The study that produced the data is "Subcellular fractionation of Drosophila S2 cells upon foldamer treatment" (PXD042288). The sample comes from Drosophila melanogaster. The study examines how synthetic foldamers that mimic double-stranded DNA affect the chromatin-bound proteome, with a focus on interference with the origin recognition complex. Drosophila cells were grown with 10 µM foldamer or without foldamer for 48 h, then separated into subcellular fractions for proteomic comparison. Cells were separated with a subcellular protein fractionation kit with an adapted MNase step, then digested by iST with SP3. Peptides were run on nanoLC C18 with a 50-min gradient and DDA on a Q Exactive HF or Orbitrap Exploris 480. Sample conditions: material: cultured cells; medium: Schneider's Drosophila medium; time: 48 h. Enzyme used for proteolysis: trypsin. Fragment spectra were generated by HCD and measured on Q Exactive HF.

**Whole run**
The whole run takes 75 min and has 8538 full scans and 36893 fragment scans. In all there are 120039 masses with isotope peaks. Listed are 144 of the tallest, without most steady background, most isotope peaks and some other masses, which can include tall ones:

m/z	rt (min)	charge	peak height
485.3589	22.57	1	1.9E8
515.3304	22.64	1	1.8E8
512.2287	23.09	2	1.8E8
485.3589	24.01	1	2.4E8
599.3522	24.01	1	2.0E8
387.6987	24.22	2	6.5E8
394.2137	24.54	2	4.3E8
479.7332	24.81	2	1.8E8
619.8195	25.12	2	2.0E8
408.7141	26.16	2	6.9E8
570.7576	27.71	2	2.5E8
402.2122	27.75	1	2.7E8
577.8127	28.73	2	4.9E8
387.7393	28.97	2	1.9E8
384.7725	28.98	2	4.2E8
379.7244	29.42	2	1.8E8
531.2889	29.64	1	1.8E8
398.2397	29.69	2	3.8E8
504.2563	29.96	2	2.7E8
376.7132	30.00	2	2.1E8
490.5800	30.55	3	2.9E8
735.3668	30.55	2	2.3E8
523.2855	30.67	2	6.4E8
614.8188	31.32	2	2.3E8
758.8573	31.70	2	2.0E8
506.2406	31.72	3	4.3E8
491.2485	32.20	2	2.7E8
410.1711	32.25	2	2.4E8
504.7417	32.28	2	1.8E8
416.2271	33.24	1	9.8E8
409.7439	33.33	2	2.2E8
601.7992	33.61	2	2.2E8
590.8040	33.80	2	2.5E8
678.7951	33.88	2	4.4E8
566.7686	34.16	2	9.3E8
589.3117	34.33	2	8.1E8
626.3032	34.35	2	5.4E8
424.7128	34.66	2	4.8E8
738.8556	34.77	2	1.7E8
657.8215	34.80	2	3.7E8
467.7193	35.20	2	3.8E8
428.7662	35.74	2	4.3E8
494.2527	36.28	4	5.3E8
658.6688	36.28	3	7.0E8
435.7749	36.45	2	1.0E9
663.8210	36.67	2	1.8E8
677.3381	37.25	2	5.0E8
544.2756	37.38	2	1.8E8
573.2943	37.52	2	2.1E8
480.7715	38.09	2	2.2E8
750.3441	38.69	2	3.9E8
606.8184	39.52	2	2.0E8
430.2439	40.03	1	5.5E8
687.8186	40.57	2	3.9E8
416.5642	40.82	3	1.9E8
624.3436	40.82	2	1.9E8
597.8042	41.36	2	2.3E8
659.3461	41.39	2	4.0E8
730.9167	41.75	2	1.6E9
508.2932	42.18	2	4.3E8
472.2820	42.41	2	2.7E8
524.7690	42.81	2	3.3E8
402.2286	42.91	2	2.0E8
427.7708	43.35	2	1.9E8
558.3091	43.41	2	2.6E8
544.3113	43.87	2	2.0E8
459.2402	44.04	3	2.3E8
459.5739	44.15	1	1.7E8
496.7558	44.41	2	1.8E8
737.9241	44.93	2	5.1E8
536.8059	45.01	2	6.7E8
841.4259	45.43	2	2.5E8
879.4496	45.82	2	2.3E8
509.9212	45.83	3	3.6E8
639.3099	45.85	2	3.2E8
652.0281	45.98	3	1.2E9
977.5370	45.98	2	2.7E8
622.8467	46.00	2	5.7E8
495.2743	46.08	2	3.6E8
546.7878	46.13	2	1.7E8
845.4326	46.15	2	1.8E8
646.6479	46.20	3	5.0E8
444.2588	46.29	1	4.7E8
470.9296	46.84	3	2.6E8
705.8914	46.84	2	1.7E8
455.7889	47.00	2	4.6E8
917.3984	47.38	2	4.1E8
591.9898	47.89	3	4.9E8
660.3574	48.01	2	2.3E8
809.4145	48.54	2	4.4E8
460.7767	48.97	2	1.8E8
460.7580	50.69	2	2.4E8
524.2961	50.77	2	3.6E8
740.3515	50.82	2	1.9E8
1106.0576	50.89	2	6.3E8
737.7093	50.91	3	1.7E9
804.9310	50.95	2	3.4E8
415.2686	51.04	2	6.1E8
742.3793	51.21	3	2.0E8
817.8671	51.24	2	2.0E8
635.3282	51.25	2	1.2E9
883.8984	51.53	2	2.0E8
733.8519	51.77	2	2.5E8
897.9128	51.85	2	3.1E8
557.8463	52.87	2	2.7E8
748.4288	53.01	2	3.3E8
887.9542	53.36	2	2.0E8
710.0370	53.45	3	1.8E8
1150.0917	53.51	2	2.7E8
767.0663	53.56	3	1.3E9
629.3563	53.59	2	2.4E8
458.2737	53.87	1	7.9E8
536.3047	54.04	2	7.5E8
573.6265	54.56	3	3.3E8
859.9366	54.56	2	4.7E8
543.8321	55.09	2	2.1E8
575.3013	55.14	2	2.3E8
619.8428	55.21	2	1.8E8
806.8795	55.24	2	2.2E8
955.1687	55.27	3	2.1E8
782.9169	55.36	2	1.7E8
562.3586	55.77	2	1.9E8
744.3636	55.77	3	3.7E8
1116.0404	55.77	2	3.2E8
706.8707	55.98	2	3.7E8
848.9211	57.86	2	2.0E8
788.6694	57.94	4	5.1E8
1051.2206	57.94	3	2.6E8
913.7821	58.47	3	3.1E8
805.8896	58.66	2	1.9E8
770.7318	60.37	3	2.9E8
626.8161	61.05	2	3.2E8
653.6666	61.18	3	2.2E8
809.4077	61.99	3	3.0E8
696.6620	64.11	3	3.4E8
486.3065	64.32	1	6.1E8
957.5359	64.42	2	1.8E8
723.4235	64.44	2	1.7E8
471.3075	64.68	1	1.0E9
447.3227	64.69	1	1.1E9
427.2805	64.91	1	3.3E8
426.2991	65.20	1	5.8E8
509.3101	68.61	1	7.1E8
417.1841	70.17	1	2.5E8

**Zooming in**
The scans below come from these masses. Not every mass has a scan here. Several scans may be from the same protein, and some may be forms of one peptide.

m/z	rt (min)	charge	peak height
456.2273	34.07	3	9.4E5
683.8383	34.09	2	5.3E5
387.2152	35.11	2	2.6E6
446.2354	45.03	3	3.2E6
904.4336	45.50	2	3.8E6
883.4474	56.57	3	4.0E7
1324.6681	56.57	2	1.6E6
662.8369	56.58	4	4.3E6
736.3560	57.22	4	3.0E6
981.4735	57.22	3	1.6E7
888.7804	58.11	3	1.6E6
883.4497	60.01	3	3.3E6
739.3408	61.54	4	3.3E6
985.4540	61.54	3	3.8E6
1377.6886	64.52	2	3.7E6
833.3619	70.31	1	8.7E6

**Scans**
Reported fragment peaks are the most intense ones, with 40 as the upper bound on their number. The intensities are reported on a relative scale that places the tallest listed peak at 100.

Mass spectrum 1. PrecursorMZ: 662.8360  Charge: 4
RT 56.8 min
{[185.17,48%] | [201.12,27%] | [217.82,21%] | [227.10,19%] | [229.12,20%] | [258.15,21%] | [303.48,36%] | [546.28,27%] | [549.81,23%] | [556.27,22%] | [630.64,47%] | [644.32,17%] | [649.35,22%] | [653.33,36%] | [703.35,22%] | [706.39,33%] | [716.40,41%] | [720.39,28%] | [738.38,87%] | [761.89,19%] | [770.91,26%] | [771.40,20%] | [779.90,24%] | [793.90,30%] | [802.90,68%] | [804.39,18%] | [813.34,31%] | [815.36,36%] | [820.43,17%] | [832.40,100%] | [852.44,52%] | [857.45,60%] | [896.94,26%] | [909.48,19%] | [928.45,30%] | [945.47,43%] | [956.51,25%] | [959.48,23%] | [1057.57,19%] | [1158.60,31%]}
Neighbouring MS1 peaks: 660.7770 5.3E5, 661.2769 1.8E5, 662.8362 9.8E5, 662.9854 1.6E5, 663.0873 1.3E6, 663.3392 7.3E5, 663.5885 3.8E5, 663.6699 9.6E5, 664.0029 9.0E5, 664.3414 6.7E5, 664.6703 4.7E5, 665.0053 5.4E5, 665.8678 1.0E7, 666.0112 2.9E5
Top hit: VINDNFEIVEGLM[Oxidation]TTVHATTATQK, almost certain, 99%
Protein: Glyceraldehyde-3-phosphate dehydrogenase 2 (Gapdh2, P07487) (or a close relative)
Fragment assignments:
a2 185.17
internal TV 201.12
internal VE 229.12
y2-NH3 258.15
b5 556.27
y12-H2O++ 644.32
y6 649.35
y12++ 653.33
b6 703.35
y14-CH4SO++ 706.39
y7 720.39
y14++ 738.38
y15-CH4SO++ 770.91
y15-H2O++ 793.90
y15++ 802.90
a7 804.39
b7-NH3 815.36
b7 832.40
y16++ 852.44
y8 857.45
b8-NH3 928.45
b8 945.47
y9 956.51
y10 1057.57

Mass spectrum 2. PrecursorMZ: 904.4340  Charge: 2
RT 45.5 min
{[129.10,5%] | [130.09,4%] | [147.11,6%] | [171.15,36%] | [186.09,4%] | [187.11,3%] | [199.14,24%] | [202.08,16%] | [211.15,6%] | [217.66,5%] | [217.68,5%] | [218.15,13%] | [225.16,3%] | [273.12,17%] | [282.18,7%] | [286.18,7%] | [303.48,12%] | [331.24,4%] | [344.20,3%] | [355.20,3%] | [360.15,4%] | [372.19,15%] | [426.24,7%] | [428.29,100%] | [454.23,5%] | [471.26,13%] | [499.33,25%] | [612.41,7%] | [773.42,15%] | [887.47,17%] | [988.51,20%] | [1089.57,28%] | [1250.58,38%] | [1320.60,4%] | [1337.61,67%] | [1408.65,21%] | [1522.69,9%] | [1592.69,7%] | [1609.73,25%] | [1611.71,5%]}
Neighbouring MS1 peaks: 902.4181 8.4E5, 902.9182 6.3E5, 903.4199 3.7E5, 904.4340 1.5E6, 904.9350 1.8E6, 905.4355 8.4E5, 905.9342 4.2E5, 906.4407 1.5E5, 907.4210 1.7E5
Top hit: VVSNASC[+58.0055]TTNC[+58.0055]LAPLAK, highly likely, 90%
Protein: Glyceraldehyde-3-phosphate dehydrogenase 2 (Gapdh2, P07487) (or a close relative)
Fragment assignments:
y1-H2O 129.10
y1-NH3 130.09
y1 147.11
a2 171.15
internal NA 186.09
internal VS 187.11
b2 199.14
internal SN 202.08
internal PL 211.15
y2 218.15
internal SNA 273.12
internal LAP 282.18
b3 286.18
y3 331.24
internal SNAS 360.15
internal VSNA 372.19
y4 428.29
b5-NH3 454.23
b5 471.26
y5 499.33
y6 612.41
y7 773.42
y8 887.47
y9 988.51
y10 1089.57
y11 1250.58
y12-NH3 1320.60
y12 1337.61
y13 1408.65
y14 1522.69
y15-NH3 1592.69
y15 1609.73

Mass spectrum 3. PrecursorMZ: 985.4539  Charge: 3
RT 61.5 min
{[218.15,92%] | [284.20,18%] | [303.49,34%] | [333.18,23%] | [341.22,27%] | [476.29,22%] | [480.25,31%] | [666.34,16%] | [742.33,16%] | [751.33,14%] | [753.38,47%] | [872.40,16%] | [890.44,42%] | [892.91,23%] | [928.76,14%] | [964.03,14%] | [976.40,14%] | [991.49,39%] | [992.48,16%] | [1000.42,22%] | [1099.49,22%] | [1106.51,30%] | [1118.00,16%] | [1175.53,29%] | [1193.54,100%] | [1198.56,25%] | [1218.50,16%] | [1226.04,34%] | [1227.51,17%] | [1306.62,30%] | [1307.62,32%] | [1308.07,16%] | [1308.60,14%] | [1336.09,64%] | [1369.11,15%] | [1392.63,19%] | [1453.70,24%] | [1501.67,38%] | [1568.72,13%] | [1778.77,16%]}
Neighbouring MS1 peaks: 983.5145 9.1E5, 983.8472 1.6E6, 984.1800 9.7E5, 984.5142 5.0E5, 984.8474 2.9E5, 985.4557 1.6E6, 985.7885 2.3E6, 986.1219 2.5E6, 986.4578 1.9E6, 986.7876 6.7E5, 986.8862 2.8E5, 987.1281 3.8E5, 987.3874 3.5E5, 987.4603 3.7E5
Top hit: GILGYTDEEVVSTDFLSDTHSSVFDAK with a sodium ion in place of a proton (+21.982 Da); the site is not settled, highly likely, 90%
Protein: Glyceraldehyde-3-phosphate dehydrogenase 2 (Gapdh2, P07487)
Fragment assignments:
y2 218.15
b3 284.20
y3 333.18
b4 341.22
y4 480.25
y6 666.34
y7 753.38
y8 890.44
y25+++ 928.76
y9 991.49
b9 1000.42
b10 1099.49
y10 1106.51
y20++ 1118.00
y21++ 1175.53
y11 1193.54
b11 1198.56
y22++ 1226.04
y12 1306.62
y12 M+1 1307.62
y24++ 1336.09
b25++ 1369.11
y25++ 1392.63
y13 1453.70
b14 1501.67
y14 1568.72

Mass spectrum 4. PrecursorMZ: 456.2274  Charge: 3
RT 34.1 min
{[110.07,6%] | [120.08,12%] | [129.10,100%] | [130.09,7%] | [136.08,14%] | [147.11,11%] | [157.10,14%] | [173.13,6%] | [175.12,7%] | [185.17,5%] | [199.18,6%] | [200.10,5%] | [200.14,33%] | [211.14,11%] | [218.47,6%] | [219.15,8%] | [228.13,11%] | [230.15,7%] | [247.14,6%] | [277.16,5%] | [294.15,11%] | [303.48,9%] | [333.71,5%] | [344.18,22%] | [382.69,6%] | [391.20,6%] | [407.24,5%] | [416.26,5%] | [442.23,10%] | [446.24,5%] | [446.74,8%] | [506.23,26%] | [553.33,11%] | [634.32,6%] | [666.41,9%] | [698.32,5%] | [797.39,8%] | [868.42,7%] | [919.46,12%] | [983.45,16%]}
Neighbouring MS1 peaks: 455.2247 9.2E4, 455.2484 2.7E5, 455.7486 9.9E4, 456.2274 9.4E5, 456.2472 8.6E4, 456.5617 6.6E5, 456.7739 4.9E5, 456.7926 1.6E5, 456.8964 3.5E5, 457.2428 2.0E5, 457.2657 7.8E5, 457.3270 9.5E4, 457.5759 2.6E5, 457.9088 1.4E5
Top hit: GVNLDAYKPDM[Oxidation]K, almost certain, 99%
Protein: Glyceraldehyde-3-phosphate dehydrogenase 2 (Gapdh2, P07487)
Fragment assignments:
a2 129.10
y1-NH3 130.09
Imm-Y 136.08
y1 147.11
b2 157.10
internal NL-CO 200.14
internal NL 228.13
y2-CH4SO 230.15
y2 294.15
y4-CH4SO 442.23
y4 506.23
y5 634.32
y6 797.39
y7 868.42
y8-CH4SO 919.46
y8 983.45

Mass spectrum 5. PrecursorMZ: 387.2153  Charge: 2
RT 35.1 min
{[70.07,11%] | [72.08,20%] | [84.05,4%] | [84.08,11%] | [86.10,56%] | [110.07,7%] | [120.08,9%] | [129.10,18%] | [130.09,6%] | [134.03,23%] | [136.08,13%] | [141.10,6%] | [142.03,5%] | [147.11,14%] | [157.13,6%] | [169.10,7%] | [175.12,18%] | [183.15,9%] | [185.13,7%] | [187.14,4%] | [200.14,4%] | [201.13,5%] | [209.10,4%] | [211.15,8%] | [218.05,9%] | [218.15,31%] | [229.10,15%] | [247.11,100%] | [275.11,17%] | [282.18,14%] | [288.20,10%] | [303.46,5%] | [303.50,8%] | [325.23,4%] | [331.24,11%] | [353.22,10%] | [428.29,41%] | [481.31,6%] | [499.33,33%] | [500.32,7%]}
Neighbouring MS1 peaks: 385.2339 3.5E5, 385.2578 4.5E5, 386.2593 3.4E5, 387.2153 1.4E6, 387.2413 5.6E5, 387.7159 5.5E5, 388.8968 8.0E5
Relative to scan 2, this peptide measures about 1034.44 Da lighter. Recurring here: scan 2's y1, y2, y3, y4 and y5.
Top hit: C[+58.0055]LAPLAK, highly likely, 90%
Protein: Glyceraldehyde-3-phosphate dehydrogenase 2 (Gapdh2, P07487) (or a close relative)
Fragment assignments:
Imm-P 70.07
Imm-K-NH3 84.08
Imm-L/I 86.10
y1-H2O 129.10
y1-NH3 130.09
a1 134.03
internal AP-CO 141.10
y1 147.11
internal LA-CO 157.13
internal AP 169.10
internal PL-CO 183.15
internal LA 185.13
y2-H2O 200.14
y2-NH3 201.13
internal PL 211.15
y2 218.15
a2 247.11
b2 275.11
internal LAP 282.18
y3 331.24
internal APLA 353.22
y4 428.29
y5 499.33

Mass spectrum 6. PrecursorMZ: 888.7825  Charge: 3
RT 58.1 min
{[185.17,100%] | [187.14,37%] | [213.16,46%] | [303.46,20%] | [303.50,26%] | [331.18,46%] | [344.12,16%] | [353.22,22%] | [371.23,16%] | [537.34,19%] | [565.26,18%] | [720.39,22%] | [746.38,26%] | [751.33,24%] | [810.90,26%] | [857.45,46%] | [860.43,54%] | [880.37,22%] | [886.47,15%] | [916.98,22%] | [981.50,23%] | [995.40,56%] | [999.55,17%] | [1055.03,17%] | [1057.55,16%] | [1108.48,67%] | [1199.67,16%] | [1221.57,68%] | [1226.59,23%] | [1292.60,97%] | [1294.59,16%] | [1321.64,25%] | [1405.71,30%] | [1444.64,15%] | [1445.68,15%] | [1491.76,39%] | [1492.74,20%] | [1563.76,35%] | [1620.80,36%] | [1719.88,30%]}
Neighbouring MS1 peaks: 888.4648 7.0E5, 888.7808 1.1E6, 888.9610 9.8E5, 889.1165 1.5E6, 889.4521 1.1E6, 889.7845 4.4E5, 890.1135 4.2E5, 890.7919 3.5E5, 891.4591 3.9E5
Top hit: VINDNFEIVEGLM[Dioxidation]TTVHATTATQK, about even, 40%
Protein: Glyceraldehyde-3-phosphate dehydrogenase 2 (Gapdh2, P07487) (or a close relative), if the peptide is right
Fragment assignments:
a2 185.17
b2 213.16
internal NDN 344.12
y7 720.39
y14++ 746.38
y15++ 810.90
y8 857.45
y16++ 860.43
y17++ 916.98
y18++ 981.50
y19++ 1055.03
y22++ 1226.59
y12 1321.64
y14 1491.76
y15 1620.80
y16 1719.88

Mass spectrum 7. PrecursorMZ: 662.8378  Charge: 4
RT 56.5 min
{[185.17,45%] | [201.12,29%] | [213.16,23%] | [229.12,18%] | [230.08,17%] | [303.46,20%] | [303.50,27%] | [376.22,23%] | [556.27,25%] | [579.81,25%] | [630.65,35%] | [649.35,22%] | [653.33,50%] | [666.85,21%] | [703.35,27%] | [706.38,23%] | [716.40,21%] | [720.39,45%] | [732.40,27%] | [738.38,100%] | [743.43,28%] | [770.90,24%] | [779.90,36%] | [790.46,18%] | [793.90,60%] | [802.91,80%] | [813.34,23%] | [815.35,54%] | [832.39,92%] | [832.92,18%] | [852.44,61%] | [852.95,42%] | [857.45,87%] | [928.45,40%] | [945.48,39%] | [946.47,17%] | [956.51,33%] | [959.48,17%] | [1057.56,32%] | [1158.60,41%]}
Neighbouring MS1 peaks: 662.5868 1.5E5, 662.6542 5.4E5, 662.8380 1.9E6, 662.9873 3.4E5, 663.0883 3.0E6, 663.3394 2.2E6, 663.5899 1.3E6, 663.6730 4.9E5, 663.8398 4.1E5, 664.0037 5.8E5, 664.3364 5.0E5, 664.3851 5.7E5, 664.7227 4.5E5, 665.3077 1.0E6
The same precursor as scan 1 and at about the same time. Recurring here: that scan's y7, y8, y9, y10, y12++, y14++, y15++ and y16++.
Top hit: VINDNFEIVEGLM[Oxidation]TTVHATTATQK, almost certain, 99%
Protein: Glyceraldehyde-3-phosphate dehydrogenase 2 (Gapdh2, P07487) (or a close relative)
Fragment assignments:
a2 185.17
internal TV 201.12
b2 213.16
internal VE 229.12
internal ND 230.08
y3 376.22
b5 556.27
y11++ 579.81
y6 649.35
y12++ 653.33
b6 703.35
y14-CH4SO++ 706.38
y7 720.39
y14++ 738.38
y15-CH4SO++ 770.90
y15-H2O++ 793.90
y15++ 802.91
b7-NH3 815.35
b7 832.39
y16++ 852.44
y8 857.45
b8-NH3 928.45
b8 945.48
y9 956.51
y10 1057.56
y11 1158.60

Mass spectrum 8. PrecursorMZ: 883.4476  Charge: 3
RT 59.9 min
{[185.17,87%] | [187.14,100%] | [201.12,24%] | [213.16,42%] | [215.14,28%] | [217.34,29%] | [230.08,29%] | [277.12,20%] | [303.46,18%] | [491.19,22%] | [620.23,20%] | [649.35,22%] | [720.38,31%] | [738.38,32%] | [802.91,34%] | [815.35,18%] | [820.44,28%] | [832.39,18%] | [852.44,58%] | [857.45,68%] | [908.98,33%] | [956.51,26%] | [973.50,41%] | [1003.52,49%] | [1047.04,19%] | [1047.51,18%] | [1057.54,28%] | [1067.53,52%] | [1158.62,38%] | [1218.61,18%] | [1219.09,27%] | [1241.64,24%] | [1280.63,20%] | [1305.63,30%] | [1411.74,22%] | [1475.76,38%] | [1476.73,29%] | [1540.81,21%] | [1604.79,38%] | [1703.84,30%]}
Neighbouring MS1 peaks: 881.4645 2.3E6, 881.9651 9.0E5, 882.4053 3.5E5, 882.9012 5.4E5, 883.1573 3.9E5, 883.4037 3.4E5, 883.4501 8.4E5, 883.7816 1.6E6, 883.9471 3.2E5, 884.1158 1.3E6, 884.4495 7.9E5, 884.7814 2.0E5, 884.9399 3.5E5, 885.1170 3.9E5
Same neutral mass as scan 7, at another charge, but 3 min later. The peaks in common include that scan's y7, y8, y9, y10, y11, y14++, y15++ and y16++.
Top hit: VINDNFEIVEGLM[Oxidation]TTVHATTATQK, almost certain, 99%
Protein: Glyceraldehyde-3-phosphate dehydrogenase 2 (Gapdh2, P07487) (or a close relative)
Fragment assignments:
a2 185.17
internal TV 201.12
b2 213.16
internal ND 230.08
internal FE 277.12
internal NDNF 491.19
y6 649.35
y7 720.38
y14++ 738.38
y15++ 802.91
b7-NH3 815.35
y16-CH4SO++ 820.44
b7 832.39
y16++ 852.44
y8 857.45
y17++ 908.98
y9 956.51
y18++ 973.50
y19++ 1047.04
y10 1057.54
y11 1158.62
y22++ 1218.61
y12 1305.63
y14 1475.76
y15-CH4SO 1540.81
y15 1604.79
y16 1703.84

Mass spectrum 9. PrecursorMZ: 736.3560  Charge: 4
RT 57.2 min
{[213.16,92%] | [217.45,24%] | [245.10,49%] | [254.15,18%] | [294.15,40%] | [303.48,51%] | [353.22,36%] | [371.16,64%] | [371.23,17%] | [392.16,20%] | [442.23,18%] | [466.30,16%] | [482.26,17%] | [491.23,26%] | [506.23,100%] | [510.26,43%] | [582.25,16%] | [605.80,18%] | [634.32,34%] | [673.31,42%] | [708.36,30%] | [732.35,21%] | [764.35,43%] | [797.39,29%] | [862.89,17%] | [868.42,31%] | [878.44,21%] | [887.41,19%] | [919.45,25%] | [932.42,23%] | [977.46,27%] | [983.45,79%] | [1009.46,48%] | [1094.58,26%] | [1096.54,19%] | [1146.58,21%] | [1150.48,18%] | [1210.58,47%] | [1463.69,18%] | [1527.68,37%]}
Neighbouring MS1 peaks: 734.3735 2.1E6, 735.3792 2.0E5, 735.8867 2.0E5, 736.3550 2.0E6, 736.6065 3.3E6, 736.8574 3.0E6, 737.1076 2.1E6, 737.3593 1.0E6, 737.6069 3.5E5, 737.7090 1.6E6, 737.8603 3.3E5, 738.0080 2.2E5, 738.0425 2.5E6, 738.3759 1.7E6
Relative to scan 4, this peptide measures about 1575.73 Da heavier. Recurring here: scan 4's y2, y4, y5, y6, y7 and y8.
Top hit: VIISAPSADAPM[+15.9949]FVC[+58.0055]GVNLDAYKPDM[+15.9949]K, highly likely, 90%
Protein: Glyceraldehyde-3-phosphate dehydrogenase 2 (Gapdh2, P07487)
Fragment assignments:
b2 213.16
internal PM[+15.9949] 245.10
y2 294.15
internal PSAD 371.16
internal PM[+15.9949]F 392.16
b5-H2O 466.30
internal PM[+15.9949]FV 491.23
y4 506.23
y10++ 605.80
y5 634.32
y17+++ 673.31
y13-CH4SO++ 732.35
y13++ 764.35
y6 797.39
y7 868.42
y15++ 887.41
y8-CH4SO 919.45
y17-CH4SO++ 977.46
y8 983.45
y17++ 1009.46
y9 1096.54
y10-CH4SO 1146.58
y10 1210.58
y13-CH4SO 1463.69
y13 1527.68

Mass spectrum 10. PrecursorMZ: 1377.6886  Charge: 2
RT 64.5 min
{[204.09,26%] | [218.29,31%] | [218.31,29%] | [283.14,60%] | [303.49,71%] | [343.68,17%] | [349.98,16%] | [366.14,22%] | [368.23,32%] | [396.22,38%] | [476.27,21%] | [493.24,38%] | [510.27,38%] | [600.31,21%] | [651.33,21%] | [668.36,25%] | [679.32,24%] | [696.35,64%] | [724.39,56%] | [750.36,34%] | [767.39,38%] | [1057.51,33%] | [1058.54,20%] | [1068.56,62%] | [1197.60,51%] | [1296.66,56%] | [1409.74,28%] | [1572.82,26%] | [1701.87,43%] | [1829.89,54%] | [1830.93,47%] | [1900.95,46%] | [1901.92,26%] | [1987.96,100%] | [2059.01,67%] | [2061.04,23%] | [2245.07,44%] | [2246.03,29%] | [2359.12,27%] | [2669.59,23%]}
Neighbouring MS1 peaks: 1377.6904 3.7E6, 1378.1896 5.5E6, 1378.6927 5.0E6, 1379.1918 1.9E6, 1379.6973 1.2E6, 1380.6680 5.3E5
Top hit: PANINWASAGAEYIVESTGVFTTIDK, highly likely, 95%
Protein: Glyceraldehyde-3-phosphate dehydrogenase 2 (Gapdh2, P07487)
Fragment assignments:
b3 283.14
a4 368.23
b4 396.22
y4 476.27
b5-NH3 493.24
b5 510.27
b6-NH3 679.32
b6 696.35
y6 724.39
b7-NH3 750.36
b7 767.39
y10 1068.56
y11 1197.60
y12 1296.66
y13 1409.74
y14 1572.82
y15 1701.87
y17 1829.89
y18 1900.95
y19 1987.96
y20 2059.01
y21 2245.07
y22 2359.12

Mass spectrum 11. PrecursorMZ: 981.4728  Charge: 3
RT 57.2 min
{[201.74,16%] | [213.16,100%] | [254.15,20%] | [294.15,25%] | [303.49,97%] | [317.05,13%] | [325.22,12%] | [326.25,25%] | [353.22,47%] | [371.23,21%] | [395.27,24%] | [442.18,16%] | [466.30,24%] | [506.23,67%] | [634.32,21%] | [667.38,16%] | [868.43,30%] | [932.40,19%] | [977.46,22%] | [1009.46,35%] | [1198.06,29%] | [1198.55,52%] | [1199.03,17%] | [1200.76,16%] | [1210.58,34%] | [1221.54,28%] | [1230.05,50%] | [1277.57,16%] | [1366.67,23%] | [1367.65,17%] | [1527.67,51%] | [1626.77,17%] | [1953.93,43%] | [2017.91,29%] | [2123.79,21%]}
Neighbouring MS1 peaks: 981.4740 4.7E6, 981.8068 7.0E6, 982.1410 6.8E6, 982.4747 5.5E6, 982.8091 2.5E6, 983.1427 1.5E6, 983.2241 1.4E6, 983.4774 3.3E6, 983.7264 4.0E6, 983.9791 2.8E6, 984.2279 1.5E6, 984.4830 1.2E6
The same neutral mass as scan 9, in a different charge state and at about the same time. Shared peaks include that scan's b2, y2, y4, y5, y7, y10, y13 and y17++.
Top hit: VIISAPSADAPM[+15.9949]FVC[+58.0055]GVNLDAYKPDM[+15.9949]K, highly likely, 90%
Protein: Glyceraldehyde-3-phosphate dehydrogenase 2 (Gapdh2, P07487)
Fragment assignments:
b2 213.16
y2 294.15
b3 326.25
b4-H2O 395.27
b5-H2O 466.30
y4 506.23
y5 634.32
y7 868.43
y17-CH4SO++ 977.46
y17++ 1009.46
y22-CH4SO++ 1198.06
y22-CH4SO++ M+1 1198.55
y10 1210.58
y22-NH3++ 1221.54
y22++ 1230.05
y12 1366.67
y13 1527.67
y14 1626.77
y17 2017.91

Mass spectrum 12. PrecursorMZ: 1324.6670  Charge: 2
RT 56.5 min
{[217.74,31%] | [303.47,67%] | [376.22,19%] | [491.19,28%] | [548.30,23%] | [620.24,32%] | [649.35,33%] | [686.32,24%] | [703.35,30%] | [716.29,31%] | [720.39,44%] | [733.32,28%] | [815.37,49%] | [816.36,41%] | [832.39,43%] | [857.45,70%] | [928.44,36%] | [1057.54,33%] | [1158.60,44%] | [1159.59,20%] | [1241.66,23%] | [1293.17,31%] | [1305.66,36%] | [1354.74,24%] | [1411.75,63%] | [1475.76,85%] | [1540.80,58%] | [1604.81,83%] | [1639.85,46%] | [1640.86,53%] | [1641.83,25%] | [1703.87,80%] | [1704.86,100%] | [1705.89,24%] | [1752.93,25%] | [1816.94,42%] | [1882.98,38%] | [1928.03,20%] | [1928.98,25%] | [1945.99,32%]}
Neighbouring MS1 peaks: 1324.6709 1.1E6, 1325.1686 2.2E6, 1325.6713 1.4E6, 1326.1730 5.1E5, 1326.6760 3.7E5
Same neutral mass as scan 8, in a different charge state, but 3 min earlier. Recurring here: scan 8's y6, y7, y8, y11, y12, y14, y15 and y16.
Top hit: VINDNFEIVEGLM[Oxidation]TTVHATTATQK, almost certain, 99%
Protein: Glyceraldehyde-3-phosphate dehydrogenase 2 (Gapdh2, P07487) (or a close relative)
Fragment assignments:
y3 376.22
internal NDNF 491.19
y5 548.30
y6 649.35
b6-NH3 686.32
b6 703.35
y7 720.39
b7-NH3 815.37
b7 832.39
y8 857.45
b8-NH3 928.44
y11 1158.60
y12-CH4SO 1241.66
y12 1305.66
y13-CH4SO 1354.74
y14-CH4SO 1411.75
y14 1475.76
y15-CH4SO 1540.80
y15 1604.81
y16 1703.87
y16 M+1 1704.86
y17 1816.94
y18-NH3 1928.98
y18 1945.99

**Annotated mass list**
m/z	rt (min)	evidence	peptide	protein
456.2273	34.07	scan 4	GVNLDAYKPDM[Oxidation]K	Gapdh2
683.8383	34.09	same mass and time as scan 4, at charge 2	GVNLDAYKPDM[Oxidation]K	Gapdh2
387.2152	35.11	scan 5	C[+58.0055]LAPLAK	Gapdh2 (or a close relative)
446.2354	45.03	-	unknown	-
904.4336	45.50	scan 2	VVSNASC[+58.0055]TTNC[+58.0055]LAPLAK	Gapdh2 (or a close relative)
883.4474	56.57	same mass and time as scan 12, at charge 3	VINDNFEIVEGLM[Oxidation]TTVHATTATQK	Gapdh2 (or a close relative)
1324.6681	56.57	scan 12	VINDNFEIVEGLM[Oxidation]TTVHATTATQK	Gapdh2 (or a close relative)
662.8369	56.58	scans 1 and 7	VINDNFEIVEGLM[Oxidation]TTVHATTATQK	Gapdh2 (or a close relative)
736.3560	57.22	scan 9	VIISAPSADAPM[+15.9949]FVC[+58.0055]GVNLDAYKPDM[+15.9949]K	Gapdh2
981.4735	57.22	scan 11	VIISAPSADAPM[+15.9949]FVC[+58.0055]GVNLDAYKPDM[+15.9949]K	Gapdh2
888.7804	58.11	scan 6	VINDNFEIVEGLM[Dioxidation]TTVHATTATQK (only a guess)	Gapdh2 (or a close relative), if the peptide is right
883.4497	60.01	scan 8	VINDNFEIVEGLM[Oxidation]TTVHATTATQK	Gapdh2 (or a close relative)
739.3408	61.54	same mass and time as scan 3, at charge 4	GILGYTDEEVVSTDFLSDTHSSVFDAK plus a sodium ion in place of a proton (+21.982 Da), site not determined	Gapdh2
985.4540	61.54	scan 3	GILGYTDEEVVSTDFLSDTHSSVFDAK and a sodium ion in place of a proton (+21.982 Da), position not fixed by the fragments	Gapdh2
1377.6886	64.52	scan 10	PANINWASAGAEYIVESTGVFTTIDK	Gapdh2
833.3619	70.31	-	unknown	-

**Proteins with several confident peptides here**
- Scans 1, 2, 3, 4, 5, 7, 8, 9, 10, 11 and 12: 7 peptides of Glyceraldehyde-3-phosphate dehydrogenase 2 (Gapdh2, P07487). These scans cover residues 79-104, 116-183 and 269-295 of its 332 residues. 3 of the peptides could also come from a close relative. Scan 6 may belong here too.